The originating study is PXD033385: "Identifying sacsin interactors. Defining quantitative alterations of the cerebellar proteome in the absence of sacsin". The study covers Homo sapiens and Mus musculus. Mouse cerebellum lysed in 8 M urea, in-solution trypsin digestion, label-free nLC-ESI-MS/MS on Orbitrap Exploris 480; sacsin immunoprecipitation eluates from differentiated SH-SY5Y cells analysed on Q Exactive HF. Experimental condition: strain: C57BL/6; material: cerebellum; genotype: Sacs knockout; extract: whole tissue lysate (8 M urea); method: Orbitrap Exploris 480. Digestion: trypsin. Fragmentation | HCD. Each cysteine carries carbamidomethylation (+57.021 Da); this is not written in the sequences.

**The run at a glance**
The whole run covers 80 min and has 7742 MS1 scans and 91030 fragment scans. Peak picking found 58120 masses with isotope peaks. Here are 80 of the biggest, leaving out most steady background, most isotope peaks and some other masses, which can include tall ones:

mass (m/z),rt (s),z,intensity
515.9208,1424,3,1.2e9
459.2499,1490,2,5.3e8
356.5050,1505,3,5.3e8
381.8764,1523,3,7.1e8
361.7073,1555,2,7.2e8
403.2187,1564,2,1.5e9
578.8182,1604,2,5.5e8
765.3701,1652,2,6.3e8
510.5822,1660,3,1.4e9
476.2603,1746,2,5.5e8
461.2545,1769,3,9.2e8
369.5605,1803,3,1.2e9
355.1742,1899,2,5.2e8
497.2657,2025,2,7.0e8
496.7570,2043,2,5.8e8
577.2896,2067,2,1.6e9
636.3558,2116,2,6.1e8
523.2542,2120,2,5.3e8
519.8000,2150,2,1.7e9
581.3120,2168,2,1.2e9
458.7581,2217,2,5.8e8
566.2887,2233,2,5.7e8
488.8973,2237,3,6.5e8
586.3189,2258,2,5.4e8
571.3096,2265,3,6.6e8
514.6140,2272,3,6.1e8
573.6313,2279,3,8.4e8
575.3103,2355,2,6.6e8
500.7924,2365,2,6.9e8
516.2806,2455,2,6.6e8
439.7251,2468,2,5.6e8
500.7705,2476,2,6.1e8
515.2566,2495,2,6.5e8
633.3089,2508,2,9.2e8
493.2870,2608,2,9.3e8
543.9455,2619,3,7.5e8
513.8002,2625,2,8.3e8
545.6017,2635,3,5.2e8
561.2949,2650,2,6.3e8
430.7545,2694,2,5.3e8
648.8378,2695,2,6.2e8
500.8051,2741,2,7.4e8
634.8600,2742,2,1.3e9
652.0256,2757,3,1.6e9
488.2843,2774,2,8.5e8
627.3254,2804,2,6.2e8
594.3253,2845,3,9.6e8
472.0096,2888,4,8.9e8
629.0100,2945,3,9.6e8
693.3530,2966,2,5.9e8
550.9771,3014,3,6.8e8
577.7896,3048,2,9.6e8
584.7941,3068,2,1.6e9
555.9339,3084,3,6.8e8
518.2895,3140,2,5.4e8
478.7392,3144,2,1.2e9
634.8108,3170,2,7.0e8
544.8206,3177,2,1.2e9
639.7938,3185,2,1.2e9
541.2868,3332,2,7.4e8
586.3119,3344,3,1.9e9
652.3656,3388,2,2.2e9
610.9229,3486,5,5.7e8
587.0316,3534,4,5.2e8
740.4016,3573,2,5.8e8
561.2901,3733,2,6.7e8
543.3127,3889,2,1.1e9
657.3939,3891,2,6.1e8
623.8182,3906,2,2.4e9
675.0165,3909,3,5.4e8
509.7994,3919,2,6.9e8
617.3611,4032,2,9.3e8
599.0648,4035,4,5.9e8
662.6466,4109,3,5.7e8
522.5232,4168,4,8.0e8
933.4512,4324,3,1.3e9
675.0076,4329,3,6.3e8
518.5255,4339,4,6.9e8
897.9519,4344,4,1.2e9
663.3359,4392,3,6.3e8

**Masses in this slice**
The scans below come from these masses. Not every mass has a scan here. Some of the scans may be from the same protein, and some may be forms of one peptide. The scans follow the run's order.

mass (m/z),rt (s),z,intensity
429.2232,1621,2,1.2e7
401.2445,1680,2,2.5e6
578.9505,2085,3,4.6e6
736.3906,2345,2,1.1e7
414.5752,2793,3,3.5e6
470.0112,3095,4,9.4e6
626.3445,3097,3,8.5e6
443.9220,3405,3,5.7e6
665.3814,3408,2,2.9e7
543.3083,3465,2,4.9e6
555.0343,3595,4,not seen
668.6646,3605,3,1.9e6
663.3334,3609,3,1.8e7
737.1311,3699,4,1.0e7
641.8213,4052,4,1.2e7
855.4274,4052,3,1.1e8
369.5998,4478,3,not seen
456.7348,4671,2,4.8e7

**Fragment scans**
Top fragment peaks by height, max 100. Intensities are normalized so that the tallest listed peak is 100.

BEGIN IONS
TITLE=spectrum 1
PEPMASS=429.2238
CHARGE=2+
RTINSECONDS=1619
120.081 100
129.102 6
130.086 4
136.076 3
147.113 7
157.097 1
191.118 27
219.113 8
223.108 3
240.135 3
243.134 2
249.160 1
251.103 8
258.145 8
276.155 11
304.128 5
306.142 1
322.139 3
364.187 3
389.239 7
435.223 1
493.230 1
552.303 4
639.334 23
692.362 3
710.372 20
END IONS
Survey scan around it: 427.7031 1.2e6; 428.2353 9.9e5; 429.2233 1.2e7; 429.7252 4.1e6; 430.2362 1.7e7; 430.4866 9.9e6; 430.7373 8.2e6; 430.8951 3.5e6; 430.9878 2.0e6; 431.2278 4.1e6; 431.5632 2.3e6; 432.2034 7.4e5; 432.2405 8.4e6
Interpreted peaks: 120.081 = imm(F) | 191.118 = a2 | 639.334 = y5 | 710.372 = y6 | 276.155 = y2 | 219.113 = b2 | 251.103 = int SY | 258.145 = y2-H2O | 147.113 = y1 | 389.239 = y3 | 129.102 = y1-H2O | 304.128 = int ASY-H2O | 552.303 = y4 | 130.086 = y1-NH3 | 136.076 = imm(Y) | 364.187 = int SYI | 322.139 = int ASY | 692.362 = y6-H2O | 223.108 = int SY-CO | 243.134 = int IE | 493.230 = int SYIE | 435.223 = int ASYI | 306.142 = b3
Likeliest peptide: FASYIEK [99%]
Protein: Glial fibrillary acidic protein (Gfap, P03995)

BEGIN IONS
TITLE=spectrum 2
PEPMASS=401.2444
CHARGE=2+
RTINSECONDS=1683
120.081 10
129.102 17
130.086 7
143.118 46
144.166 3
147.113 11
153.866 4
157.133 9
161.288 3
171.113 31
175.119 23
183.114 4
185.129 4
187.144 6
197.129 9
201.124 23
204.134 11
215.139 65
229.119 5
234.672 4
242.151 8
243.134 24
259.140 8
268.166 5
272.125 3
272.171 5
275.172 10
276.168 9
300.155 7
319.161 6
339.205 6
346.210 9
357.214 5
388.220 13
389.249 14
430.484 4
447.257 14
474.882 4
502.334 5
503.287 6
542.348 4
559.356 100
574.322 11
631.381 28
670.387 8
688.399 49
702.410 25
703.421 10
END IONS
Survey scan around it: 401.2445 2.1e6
Interpreted peaks: 559.356 = y5 | 215.139 = a2 | 688.399 = y6 | 143.118 = int GI-CO | 171.113 = int GI | 243.134 = b2 | 175.119 = y1 | 389.249 = y3 | 276.168 = y2 | 670.387 = y6-H2O | 259.140 = y2-NH3 | 300.155 = b3 | 502.334 = y4
Likeliest peptide: LEGIITR [45%]; LEGLLTR [45%]
Protein: Structural maintenance of chromosomes protein 3 (Smc3, Q9CW03) (or a close relative)

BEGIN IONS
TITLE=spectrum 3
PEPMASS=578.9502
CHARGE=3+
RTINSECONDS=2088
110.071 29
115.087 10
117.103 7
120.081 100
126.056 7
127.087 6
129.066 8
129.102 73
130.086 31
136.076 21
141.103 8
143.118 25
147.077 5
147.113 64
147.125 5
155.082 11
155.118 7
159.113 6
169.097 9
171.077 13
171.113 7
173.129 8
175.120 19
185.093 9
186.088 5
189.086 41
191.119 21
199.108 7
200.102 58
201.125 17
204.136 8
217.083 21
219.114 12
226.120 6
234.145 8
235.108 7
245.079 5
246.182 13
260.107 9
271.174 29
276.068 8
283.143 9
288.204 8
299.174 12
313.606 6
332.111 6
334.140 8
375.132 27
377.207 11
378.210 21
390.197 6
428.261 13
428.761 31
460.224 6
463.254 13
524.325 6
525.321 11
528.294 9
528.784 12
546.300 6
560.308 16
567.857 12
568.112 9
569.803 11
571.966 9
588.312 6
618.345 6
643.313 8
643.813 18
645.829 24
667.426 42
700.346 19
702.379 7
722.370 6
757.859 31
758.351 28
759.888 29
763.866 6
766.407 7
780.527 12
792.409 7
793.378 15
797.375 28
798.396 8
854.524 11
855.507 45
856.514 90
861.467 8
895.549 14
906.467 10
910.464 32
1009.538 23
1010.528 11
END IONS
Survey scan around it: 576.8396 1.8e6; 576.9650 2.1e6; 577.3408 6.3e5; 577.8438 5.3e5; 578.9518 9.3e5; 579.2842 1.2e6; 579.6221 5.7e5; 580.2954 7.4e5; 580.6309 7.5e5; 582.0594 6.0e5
Interpreted peaks: 129.102 = y1-H2O | 147.113 = y1 | 189.086 = a2 | 130.086 = y1-NH3 | 759.888 = y14++ | 645.829 = y12++ | 217.083 = b2 | 861.467 = y8 | 702.379 = y13++ | 618.345 = y6 | 588.312 = y11++ | 332.111 = b3 | 159.113 = y3++
Likeliest peptide: SEDLDNSIDKTEAGIK [99%]
Protein: Structural maintenance of chromosomes protein 3 (Smc3, Q9CW03)

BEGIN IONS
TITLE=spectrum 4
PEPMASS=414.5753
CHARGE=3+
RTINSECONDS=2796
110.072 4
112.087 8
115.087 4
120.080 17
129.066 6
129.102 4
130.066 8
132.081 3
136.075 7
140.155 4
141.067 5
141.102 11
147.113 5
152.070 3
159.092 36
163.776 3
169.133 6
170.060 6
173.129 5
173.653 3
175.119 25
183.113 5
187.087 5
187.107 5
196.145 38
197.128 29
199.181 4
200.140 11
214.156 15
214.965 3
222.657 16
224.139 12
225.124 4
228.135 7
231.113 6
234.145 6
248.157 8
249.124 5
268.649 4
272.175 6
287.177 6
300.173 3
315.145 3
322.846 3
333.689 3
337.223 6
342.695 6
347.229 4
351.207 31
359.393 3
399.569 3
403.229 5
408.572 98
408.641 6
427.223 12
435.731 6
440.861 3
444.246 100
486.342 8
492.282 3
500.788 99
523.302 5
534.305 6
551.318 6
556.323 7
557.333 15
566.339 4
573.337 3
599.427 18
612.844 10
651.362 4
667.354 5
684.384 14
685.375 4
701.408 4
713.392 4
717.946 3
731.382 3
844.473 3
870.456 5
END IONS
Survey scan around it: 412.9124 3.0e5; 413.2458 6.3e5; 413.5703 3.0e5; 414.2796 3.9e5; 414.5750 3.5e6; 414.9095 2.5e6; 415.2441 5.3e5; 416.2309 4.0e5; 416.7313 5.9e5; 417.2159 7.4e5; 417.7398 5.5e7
Interpreted peaks: 444.246 = y6++ | 500.788 = y7++ | 408.572 = precursor-H2O+++ | 159.092 = imm(W) | 351.207 = y5++ | 175.119 = y1 | 222.657 = y3++ | 214.156 = a2 | 557.333 = y8++ | 684.384 = y5-NH3 | 224.139 = b2-H2O | 112.087 = imm(R-NH3) | 556.323 = y4-NH3 | 342.695 = y5-NH3++ | 287.177 = y4++ | 337.223 = b3-H2O | 534.305 = b8++ | 272.175 = int LW-CO | 435.731 = y6-NH3++ | 870.456 = y6-NH3 | 523.302 = b4-H2O | 651.362 = b5-H2O | 701.408 = y5 | 225.124 = b2-NH3 | 492.282 = y7-NH3++ | 300.173 = int LW | 315.145 = int WQ
Likeliest peptide: QLLWQELRR [99%]
Protein: Proline dehydrogenase 1, mitochondrial (Prodh, Q9WU79)

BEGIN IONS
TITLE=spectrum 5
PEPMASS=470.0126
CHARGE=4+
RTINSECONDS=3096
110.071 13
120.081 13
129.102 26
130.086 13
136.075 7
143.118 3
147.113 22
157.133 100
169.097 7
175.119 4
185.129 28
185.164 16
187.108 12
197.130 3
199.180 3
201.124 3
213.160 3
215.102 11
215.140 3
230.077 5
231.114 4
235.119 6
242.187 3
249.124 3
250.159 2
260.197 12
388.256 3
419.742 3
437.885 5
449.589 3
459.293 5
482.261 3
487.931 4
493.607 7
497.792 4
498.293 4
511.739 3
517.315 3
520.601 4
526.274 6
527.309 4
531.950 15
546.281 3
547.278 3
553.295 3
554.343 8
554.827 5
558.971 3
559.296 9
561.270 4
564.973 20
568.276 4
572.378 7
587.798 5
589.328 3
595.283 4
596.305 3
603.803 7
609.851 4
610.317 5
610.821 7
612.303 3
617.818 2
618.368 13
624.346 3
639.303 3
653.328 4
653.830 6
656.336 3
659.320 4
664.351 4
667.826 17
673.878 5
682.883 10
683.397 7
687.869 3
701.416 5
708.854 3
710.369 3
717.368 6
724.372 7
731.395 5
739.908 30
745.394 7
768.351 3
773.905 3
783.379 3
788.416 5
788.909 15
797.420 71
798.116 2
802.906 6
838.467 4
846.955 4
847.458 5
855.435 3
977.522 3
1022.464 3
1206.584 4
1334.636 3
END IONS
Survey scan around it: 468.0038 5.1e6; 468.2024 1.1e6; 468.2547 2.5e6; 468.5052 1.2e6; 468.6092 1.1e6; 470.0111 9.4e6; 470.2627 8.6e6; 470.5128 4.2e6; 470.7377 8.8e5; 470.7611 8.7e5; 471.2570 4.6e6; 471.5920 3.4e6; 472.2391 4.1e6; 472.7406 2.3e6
Interpreted peaks: 157.133 = a2 | 797.420 = y13++ | 739.908 = y12++ | 185.129 = b2 | 129.102 = y1-H2O | 147.113 = y1 | 564.973 = y14+++ | 185.164 = int LV-CO | 531.950 = y13+++ | 788.909 = y13-NH3++ | 618.368 = y10++ | 130.086 = y1-NH3 | 110.071 = imm(H) | 260.197 = y2 | 187.108 = int VD-CO | 215.102 = int VD | 682.883 = y11++ | 745.394 = b13++ | 572.378 = y5 | 493.607 = y12+++ | 653.830 = b11++ M+1 | 731.395 = y12-NH3++ | 788.416 = y13-H2O++ | 847.458 = y14++ M+1 | 459.293 = y4 | 701.416 = y6 | 230.077 = int DN | 673.878 = y11-H2O++ | 653.328 = b11++ | 609.851 = y10-NH3++ | 498.293 = y8++ M+1 | 497.792 = y8++ | 846.955 = y14++ | 419.742 = y7++ | 388.256 = y3 | 213.160 = int LV | 242.187 = y2-H2O
Likeliest peptide: ALVDNEQLRHELAQLK [99%]
Protein: Huntingtin-interacting protein 1-related protein (Hip1r, Q9JKY5)

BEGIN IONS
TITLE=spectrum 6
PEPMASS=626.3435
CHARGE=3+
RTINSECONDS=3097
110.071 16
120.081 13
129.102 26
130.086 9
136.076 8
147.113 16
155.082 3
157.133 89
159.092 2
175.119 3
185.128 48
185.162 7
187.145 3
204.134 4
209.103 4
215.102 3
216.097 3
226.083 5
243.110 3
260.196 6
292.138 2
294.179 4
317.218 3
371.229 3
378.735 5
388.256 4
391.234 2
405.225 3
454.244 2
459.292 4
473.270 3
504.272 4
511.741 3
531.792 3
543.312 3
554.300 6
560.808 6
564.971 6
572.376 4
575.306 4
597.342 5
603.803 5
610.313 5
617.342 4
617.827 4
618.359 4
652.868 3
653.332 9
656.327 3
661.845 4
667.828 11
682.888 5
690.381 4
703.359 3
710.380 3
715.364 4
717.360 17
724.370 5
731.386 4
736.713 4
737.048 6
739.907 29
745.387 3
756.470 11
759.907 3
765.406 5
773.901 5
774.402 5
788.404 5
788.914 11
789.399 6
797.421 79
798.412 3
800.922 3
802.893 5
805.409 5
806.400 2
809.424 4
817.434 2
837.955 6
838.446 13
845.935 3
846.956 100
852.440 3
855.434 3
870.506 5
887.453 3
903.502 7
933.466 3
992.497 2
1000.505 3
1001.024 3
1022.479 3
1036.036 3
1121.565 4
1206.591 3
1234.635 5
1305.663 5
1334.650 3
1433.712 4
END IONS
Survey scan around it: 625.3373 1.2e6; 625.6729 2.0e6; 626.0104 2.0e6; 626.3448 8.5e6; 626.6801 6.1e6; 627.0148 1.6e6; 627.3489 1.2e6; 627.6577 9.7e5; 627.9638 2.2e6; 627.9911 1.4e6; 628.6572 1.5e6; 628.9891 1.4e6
The same neutral mass as scan 5, at another charge and at about the same time. The peaks in common include scan 5's y4, y5, y10++, y11++, y12++, y13++, y14++ and y14+++.
Interpreted peaks: 846.956 = y14++ | 157.133 = a2 | 797.421 = y13++ | 185.128 = b2 | 739.907 = y12++ | 129.102 = y1-H2O | 147.113 = y1 | 110.071 = imm(H) | 838.446 = y14-NH3++ | 788.914 = y13-NH3++ | 653.332 = b11++ | 130.086 = y1-NH3 | 903.502 = y15++ | 260.196 = y2 | 837.955 = y14-H2O++ | 564.971 = y14+++ | 788.404 = y13-H2O++ | 682.888 = y11++ | 1305.663 = b11 | 459.292 = y4 | 618.359 = y10++ | 809.424 = b14++ | 731.386 = y12-NH3++ | 572.376 = y5 | 388.256 = y3 | 371.229 = y3-NH3 | 745.387 = b13++ | 215.102 = int VD
Likeliest peptide: ALVDNEQLRHELAQLK [99%]
Protein: Huntingtin-interacting protein 1-related protein (Hip1r, Q9JKY5)

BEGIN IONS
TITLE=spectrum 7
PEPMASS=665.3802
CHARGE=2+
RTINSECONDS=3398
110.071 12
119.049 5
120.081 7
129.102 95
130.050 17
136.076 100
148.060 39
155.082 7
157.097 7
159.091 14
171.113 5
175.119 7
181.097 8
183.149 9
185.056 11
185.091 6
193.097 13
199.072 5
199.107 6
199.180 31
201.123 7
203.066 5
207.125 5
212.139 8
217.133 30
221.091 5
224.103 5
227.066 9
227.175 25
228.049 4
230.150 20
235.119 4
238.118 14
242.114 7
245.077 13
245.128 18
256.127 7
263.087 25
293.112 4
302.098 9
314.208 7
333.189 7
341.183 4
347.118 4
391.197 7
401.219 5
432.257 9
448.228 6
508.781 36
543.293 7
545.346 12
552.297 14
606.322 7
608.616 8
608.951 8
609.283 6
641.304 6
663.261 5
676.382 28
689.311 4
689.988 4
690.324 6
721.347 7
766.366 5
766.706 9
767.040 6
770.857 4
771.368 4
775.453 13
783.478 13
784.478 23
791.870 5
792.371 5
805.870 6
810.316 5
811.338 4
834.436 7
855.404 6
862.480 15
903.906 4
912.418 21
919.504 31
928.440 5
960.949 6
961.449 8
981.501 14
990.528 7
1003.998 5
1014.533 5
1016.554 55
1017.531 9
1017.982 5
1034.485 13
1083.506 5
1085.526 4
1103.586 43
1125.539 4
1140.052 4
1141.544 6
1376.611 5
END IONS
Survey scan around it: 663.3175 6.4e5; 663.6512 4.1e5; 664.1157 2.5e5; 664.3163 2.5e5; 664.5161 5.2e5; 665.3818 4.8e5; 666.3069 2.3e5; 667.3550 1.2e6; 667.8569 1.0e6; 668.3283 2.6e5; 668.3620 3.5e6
Interpreted peaks: 1016.554 = y10 | 1103.586 = y11 | 508.781 = y10++ | 199.180 = a2 | 919.504 = y9 | 676.382 = y6 | 227.175 = b2 | 862.480 = y8 | 552.297 = y11++ | 775.453 = y7 | 545.346 = y5 | 432.257 = y4 | 242.114 = int SPG | 314.208 = b3 | 333.189 = y3 | 543.293 = y11-H2O++ | 175.119 = y1 | 224.103 = int SPG-H2O | 341.183 = int PGSV
Likeliest peptide: LLSPGSVMLVSAR [99%]
Protein: Sepiapterin reductase (Spr, Q64105)

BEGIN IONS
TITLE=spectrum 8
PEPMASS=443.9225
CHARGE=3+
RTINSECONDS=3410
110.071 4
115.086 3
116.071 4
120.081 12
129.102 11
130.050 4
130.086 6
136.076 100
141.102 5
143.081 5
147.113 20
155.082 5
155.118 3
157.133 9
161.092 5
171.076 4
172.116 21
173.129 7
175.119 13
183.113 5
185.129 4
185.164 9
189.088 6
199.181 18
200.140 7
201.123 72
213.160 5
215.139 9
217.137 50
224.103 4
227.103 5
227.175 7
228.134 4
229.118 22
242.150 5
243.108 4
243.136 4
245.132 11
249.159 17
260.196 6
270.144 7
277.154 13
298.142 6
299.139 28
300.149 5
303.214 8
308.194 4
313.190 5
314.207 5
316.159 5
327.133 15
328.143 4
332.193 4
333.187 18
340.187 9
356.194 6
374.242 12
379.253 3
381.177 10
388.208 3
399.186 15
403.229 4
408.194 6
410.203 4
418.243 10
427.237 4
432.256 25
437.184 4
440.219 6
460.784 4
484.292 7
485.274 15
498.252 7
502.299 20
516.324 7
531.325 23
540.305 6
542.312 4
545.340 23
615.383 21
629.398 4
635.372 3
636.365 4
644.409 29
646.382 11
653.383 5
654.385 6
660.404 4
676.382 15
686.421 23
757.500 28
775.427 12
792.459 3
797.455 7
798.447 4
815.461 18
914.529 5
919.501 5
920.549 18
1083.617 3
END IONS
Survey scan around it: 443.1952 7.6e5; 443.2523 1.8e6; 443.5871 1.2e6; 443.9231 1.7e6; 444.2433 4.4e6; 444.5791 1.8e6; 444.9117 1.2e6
The same neutral mass as scan 7, at another charge and at about the same time. Shared peaks include scan 7's b2, b3, y1, y3, y4, y5, y6 and y9.
Interpreted peaks: 432.256 = y4 | 545.340 = y5 | 333.187 = y3 | 199.181 = a2 | 676.382 = y6 | 175.119 = y1 | 227.175 = b2 | 654.385 = b7 | 314.207 = b3 | 316.159 = y3-NH3 | 919.501 = y9 | 636.365 = b7-H2O
Likeliest peptide: LLSPGSVMLVSAR [90%]
Protein: Sepiapterin reductase (Spr, Q64105)

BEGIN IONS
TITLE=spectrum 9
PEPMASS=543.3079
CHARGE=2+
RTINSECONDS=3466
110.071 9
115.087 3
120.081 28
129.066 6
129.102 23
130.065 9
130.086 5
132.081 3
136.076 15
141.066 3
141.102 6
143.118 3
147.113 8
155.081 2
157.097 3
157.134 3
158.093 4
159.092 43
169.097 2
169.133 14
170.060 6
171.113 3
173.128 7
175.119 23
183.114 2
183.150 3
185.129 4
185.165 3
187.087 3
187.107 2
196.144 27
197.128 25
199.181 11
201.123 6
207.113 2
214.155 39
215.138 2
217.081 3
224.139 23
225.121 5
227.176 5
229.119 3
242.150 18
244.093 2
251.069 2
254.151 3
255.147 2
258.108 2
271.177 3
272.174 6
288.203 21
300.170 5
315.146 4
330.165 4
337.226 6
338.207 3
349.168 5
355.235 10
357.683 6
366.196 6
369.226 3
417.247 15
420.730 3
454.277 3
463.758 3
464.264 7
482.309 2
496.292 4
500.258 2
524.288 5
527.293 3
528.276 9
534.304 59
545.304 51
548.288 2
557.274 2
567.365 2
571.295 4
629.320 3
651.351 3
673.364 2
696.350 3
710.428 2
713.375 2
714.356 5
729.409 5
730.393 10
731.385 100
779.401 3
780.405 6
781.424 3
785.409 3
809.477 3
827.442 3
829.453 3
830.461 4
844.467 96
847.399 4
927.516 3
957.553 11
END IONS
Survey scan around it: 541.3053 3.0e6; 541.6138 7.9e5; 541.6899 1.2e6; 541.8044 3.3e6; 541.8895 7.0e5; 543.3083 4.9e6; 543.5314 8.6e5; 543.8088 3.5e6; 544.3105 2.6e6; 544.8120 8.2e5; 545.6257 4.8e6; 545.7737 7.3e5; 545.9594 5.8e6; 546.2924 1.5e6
Against scan 4, the neutral mass is about 156.10 Da lighter. Shared peaks include that scan's y1. Shifted by that mass, divided by the ion's charge: scan 4's y5 to 545.304 (y4 here), y6++ to 366.196 (y5++ here).
Interpreted peaks: 731.385 = y5 | 844.467 = y6 | 534.304 = precursor-H2O++ | 545.304 = y4 | 159.092 = imm(W) | 214.155 = a2 | 175.119 = y1 | 224.139 = b2-H2O | 288.203 = y2 | 242.150 = b2 | 417.247 = y3 | 199.181 = int LL-CO | 957.553 = y7 | 355.235 = b3 | 528.276 = y4-NH3 | 780.405 = b6-H2O | 272.174 = int LW-CO | 337.226 = b3-H2O | 366.196 = y5++ | 357.683 = y5-NH3++ | 524.288 = b4-NH3 | 714.356 = y5-NH3 | 227.176 = int LL | 300.170 = int LW | 225.121 = b2-NH3 | 315.146 = int WQ | 158.093 = y1-NH3 | 271.177 = y2-NH3 | 338.207 = b3-NH3 | 527.293 = y4-H2O | 827.442 = y6-NH3 | 258.108 = int QE | 557.274 = int LWQE | 713.375 = y5-H2O
Likeliest peptide: QLLWQELR [99%]
Protein: Proline dehydrogenase 1, mitochondrial (Prodh, Q9WU79)

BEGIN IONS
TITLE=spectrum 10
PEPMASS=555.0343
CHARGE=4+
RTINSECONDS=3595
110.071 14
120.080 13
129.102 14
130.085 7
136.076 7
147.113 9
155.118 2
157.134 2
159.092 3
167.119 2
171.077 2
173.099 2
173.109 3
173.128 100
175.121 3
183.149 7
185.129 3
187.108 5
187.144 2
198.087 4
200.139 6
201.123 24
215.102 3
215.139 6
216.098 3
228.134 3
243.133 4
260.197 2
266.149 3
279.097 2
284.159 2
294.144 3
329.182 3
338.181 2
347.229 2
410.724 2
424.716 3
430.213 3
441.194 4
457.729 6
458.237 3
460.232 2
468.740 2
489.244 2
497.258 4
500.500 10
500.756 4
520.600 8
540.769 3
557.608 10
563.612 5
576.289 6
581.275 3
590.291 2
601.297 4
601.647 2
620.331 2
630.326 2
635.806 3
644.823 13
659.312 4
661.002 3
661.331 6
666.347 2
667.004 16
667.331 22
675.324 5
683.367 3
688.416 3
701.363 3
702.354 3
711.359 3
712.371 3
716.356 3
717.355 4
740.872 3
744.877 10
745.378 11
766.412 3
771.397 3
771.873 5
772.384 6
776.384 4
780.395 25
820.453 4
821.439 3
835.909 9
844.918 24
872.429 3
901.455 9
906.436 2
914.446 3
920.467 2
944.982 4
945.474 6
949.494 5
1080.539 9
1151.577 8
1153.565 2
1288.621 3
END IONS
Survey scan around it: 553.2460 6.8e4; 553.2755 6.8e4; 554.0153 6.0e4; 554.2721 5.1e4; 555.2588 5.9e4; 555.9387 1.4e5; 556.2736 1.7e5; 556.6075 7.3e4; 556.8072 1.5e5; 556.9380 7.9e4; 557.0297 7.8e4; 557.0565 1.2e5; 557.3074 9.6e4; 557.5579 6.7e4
Interpreted peaks: 173.128 = a2 | 780.395 = y14++ | 201.123 = b2 | 844.918 = y15++ | 110.071 = imm(H) | 129.102 = y1-H2O | 644.823 = y11++ | 745.378 = y13++ M+1 | 744.877 = y13++ | 901.455 = y16++ | 147.113 = y1 | 1080.539 = y9 | 835.909 = y15-H2O++ | 520.600 = y14+++ | 1151.577 = y10 | 130.085 = y1-NH3 | 576.289 = y10++ | 215.139 = int LE-CO | 949.494 = y8 | 563.612 = y15+++ | 771.873 = y14-NH3++ | 944.982 = y17++ | 198.087 = int QS-H2O | 820.453 = y7 | 243.133 = int LE | 601.297 = y16+++ | 216.098 = int QS | 701.363 = y12++ | 1288.621 = y11 | 329.182 = b3 | 635.806 = y11-H2O++ | 430.213 = y11+++ | 771.397 = y14-H2O++ | 711.359 = b7-H2O | 540.769 = y9++ | 410.724 = y7++ | 630.326 = y17+++ | 338.181 = int SLH | 347.229 = y3 | 260.197 = y2
Likeliest peptide: SLQSLEASLHAMESTRESLK [99%]
Protein: Structural maintenance of chromosomes protein 3 (Smc3, Q9CW03)

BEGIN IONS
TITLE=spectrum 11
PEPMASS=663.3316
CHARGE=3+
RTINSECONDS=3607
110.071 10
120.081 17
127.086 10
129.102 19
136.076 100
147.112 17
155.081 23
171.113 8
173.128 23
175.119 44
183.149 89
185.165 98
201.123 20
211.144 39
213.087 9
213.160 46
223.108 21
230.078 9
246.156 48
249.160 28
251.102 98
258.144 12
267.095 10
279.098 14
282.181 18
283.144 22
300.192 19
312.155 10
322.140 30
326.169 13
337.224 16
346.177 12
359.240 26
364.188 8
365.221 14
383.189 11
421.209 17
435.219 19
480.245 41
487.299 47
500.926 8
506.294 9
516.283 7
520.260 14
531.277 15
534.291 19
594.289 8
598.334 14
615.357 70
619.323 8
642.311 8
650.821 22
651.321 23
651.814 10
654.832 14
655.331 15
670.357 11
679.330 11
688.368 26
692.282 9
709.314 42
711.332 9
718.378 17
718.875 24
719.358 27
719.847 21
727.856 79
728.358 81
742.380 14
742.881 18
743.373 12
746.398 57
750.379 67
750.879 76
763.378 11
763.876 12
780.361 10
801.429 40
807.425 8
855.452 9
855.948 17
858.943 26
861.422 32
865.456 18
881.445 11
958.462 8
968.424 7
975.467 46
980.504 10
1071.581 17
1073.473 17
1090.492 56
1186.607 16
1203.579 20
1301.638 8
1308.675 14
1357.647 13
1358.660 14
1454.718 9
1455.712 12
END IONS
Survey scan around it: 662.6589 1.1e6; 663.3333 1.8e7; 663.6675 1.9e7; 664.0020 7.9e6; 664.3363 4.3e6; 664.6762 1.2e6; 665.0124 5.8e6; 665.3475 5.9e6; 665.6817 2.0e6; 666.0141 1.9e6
Interpreted peaks: 136.076 = imm(Y) | 185.165 = a2 | 728.358 = y13++ M+1 | 727.856 = y13++ | 615.357 = y5 | 746.398 = y6 | 1090.492 = y9 | 246.156 = y2 | 487.299 = y4 | 975.467 = y8 | 213.160 = b2 | 175.119 = y1 | 480.245 = int PGPLD | 861.422 = y7 | 322.140 = int SYA | 688.368 = b7 | 359.240 = y3 | 651.321 = y11++ M+1 | 650.821 = y11++ | 1203.579 = y10 | 300.192 = b3 | 534.291 = b5 | 282.181 = b3-H2O | 1073.473 = y9-NH3 | 365.221 = int PGPL | 1358.660 = y12 M+1 | 598.334 = y5-NH3 | 326.169 = int PLD | 1357.647 = y12 | 1455.712 = y13 M+1 | 763.876 = y14++ M+1 | 346.177 = int LSY-H2O | 670.357 = b7-H2O | 679.330 = y12++ | 763.378 = y14++ | 506.294 = a5 | 1454.718 = y13 | 594.289 = int PGPLDN | 642.311 = y11-NH3++ | 364.188 = int LSY | 516.283 = b5-H2O
Likeliest peptide: VLSYAPGPLDNDMQQLAR [99%]
Protein: Sepiapterin reductase (Spr, Q64105)

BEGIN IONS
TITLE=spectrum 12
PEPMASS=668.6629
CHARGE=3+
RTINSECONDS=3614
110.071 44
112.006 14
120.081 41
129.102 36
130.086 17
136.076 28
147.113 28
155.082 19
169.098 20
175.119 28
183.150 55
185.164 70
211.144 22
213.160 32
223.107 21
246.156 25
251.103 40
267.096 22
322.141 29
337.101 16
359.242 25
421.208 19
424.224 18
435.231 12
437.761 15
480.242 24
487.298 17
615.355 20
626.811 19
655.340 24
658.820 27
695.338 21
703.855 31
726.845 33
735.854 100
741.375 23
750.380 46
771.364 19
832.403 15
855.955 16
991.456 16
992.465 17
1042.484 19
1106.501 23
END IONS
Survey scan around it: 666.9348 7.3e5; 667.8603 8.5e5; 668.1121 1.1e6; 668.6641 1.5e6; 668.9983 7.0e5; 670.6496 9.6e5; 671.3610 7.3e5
Against scan 11, the neutral mass is about 15.99 Da heavier. Shared peaks include that scan's b2, y1, y2, y3, y4 and y5. Moved by the same mass, divided by the ion's charge: that scan's y8 to 991.456, y9 to 1106.501, y11++ to 658.820, y13++ to 735.854, y14++ to 771.364.
Interpreted peaks: 735.854 = y13++ | 185.164 = a2 | 726.845 = y13-H2O++ | 213.160 = b2 | 703.855 = y13-CH4SO++ | 322.141 = int SYA | 175.119 = y1 | 136.076 = imm(Y) | 658.820 = y11++ | 359.242 = y3 | 246.156 = y2 | 480.242 = int PGPLD | 1106.501 = y9 | 615.355 = y5 | 771.364 = y14++ | 487.298 = y4 | 992.465 = y8 M+1 | 991.456 = y8
Likeliest peptide: VLSYAPGPLDNDM[Oxidation]QQLAR [99%]
Protein: Sepiapterin reductase (Spr, Q64105)

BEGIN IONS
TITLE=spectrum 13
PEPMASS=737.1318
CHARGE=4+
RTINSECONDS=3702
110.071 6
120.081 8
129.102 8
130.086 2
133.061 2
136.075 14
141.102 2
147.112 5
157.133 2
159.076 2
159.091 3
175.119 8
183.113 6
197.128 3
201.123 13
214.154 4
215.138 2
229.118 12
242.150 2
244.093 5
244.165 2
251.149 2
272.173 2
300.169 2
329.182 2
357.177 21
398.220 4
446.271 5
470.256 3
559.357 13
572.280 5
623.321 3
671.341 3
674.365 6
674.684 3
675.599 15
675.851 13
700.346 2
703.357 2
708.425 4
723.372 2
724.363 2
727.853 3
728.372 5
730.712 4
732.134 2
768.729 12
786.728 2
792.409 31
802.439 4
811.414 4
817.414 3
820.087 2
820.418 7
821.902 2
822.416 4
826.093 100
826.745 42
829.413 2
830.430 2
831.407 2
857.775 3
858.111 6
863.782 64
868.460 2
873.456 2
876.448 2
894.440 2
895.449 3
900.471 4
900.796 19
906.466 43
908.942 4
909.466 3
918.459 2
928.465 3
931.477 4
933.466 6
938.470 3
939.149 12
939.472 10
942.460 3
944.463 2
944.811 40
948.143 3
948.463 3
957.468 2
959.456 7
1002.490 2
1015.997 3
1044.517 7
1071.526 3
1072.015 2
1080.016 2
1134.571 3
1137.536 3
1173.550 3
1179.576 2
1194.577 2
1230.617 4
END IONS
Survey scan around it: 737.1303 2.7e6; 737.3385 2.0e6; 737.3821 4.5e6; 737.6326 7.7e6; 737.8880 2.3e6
Interpreted peaks: 826.093 = y22+++ | 863.782 = y23+++ | 906.466 = b16++ | 944.811 = y25+++ | 792.409 = y21+++ | 357.177 = b3 | 201.123 = a2 | 559.357 = y5 | 768.729 = y20+++ | 229.118 = b2 | 120.081 = imm(F) | 175.119 = y1 | 446.271 = y4 | 244.093 = int DQ | 730.712 = y19+++ | 802.439 = y7 | 214.154 = int QL-CO | 197.128 = int LT-H2O | 817.414 = y14++ | 938.470 = y16++ | 470.256 = b4 | 1134.571 = y10 | 242.150 = int QL | 329.182 = a3 | 215.138 = int LT | 703.357 = y12++ | 1179.576 = y21-NH3++ | 159.076 = int SA
Likeliest peptide: LDQLTANSARLEVERDNFAQDLGTLR [99%]
Protein: Glial fibrillary acidic protein (Gfap, P03995)

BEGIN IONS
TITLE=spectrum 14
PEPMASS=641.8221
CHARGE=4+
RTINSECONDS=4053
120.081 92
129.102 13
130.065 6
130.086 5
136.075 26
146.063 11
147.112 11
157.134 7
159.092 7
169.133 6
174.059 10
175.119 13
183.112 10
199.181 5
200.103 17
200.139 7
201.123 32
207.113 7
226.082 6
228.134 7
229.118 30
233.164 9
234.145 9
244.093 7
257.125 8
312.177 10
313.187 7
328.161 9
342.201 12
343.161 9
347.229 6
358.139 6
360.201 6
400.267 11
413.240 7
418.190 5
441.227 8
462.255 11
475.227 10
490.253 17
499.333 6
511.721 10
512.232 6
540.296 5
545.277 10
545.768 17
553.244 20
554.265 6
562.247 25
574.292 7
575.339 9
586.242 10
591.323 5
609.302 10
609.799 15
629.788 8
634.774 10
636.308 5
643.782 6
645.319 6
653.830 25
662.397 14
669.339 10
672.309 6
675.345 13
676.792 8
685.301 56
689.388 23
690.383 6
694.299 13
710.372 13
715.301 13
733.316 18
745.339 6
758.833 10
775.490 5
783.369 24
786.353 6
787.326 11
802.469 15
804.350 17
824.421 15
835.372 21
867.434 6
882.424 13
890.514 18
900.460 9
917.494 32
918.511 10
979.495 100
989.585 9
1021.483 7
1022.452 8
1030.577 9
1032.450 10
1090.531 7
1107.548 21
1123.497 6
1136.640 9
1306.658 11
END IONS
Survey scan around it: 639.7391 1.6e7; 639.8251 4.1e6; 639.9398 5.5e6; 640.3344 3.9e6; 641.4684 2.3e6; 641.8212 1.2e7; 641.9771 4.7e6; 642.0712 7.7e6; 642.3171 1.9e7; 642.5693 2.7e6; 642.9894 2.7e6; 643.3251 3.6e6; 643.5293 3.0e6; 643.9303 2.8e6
Interpreted peaks: 979.495 = y8 | 120.081 = imm(F) | 201.123 = a2 | 229.118 = b2 | 653.830 = y11++ | 783.369 = y6 | 1107.548 = y9 | 733.316 = b6 | 545.768 = y9-NH3++ | 804.350 = b7 | 490.253 = y8++ | 200.103 = int AQ | 824.421 = y14++ | 609.799 = y10-NH3++ | 175.119 = y1 | 715.301 = b6-H2O | 710.372 = y12++ | 342.201 = int IDL | 787.326 = b7-NH3 | 1306.658 = y11 | 609.302 = y10-H2O++ | 1032.450 = b9 | 545.277 = y9-H2O++ | 586.242 = b5 | 312.177 = y2 | 669.339 = y5 | 328.161 = int AQQ | 343.161 = b3 | 441.227 = y3 | 257.125 = int QQ | 413.240 = int AIDL | 244.093 = int NE | 313.187 = int IAQ | 1090.531 = y9-NH3 | 226.082 = int NE-H2O | 786.353 = b7-H2O | 645.319 = y11-NH3++ | 540.296 = y4
Likeliest peptide: EVNENFAIDLIAQQPVNEVEHR [99%]
Protein: NADH dehydrogenase [ubiquinone] iron-sulfur protein 6, mitochondrial (Ndufs6, P52503)

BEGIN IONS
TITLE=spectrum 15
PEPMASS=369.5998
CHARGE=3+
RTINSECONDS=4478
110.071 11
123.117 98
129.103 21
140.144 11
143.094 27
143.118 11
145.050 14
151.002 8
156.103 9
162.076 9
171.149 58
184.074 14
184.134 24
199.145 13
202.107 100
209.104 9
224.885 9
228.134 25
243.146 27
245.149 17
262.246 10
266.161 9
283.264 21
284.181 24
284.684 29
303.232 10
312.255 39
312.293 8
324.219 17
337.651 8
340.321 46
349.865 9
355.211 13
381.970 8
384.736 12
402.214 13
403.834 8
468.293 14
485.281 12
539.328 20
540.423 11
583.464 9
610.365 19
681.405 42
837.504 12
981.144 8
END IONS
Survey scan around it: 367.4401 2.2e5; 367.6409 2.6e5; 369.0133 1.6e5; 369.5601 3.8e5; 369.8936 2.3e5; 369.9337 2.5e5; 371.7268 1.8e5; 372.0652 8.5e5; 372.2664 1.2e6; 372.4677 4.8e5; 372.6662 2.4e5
Interpreted peaks: no ion series assigned
Likeliest peptide: none found

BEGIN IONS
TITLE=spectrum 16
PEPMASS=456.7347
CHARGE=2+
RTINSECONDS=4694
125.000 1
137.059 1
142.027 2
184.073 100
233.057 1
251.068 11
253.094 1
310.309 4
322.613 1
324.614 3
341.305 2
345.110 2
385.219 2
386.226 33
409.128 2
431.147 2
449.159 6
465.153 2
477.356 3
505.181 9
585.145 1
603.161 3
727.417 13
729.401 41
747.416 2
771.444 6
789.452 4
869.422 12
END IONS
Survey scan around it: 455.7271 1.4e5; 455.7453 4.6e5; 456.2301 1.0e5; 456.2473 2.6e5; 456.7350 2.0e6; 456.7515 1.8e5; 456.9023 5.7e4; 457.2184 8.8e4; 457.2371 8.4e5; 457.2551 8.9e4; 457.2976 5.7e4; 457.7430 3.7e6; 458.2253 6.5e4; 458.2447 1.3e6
Interpreted peaks: no ion series assigned
Likeliest peptide: unassigned

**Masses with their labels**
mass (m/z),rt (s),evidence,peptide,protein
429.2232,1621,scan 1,FASYIEK,Gfap
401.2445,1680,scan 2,LEGIITR (I or L uncertain),Smc3 (or a close relative)
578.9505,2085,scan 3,SEDLDNSIDKTEAGIK,Smc3
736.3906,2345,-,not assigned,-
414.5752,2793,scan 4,QLLWQELRR,Prodh
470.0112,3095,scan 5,ALVDNEQLRHELAQLK,Hip1r
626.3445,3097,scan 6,ALVDNEQLRHELAQLK,Hip1r
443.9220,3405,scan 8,LLSPGSVMLVSAR,Spr
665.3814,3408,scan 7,LLSPGSVMLVSAR,Spr
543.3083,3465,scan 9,QLLWQELR,Prodh
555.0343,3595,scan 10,SLQSLEASLHAMESTRESLK,Smc3
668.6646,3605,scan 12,VLSYAPGPLDNDM[Oxidation]QQLAR,Spr
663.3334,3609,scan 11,VLSYAPGPLDNDMQQLAR,Spr
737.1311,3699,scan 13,LDQLTANSARLEVERDNFAQDLGTLR,Gfap
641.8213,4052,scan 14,EVNENFAIDLIAQQPVNEVEHR,Ndufs6
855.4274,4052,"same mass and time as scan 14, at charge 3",EVNENFAIDLIAQQPVNEVEHR,Ndufs6
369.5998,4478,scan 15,not assigned,-
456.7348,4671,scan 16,not assigned,-

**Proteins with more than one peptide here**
- Scans 1 and 13: 2 peptides of Glial fibrillary acidic protein (Gfap, P03995). These scans cover residues 77-83 and 124-149 of its 430 residues.
- Scans 2, 3 and 10: 3 peptides of Structural maintenance of chromosomes protein 3 (Smc3, Q9CW03). These scans cover residues 759-778, 821-827 and 880-895 of its 1217 residues. 1 of the peptides could also come from a close relative.
- Scans 4 and 9: 2 peptides of Proline dehydrogenase 1, mitochondrial (Prodh, Q9WU79). These scans cover residues 579-587 of its 599 residues.
- Scans 7, 8, 11 and 12: 2 peptides of Sepiapterin reductase (Spr, Q64105). These scans cover residues 31-43 and 194-211 of its 261 residues.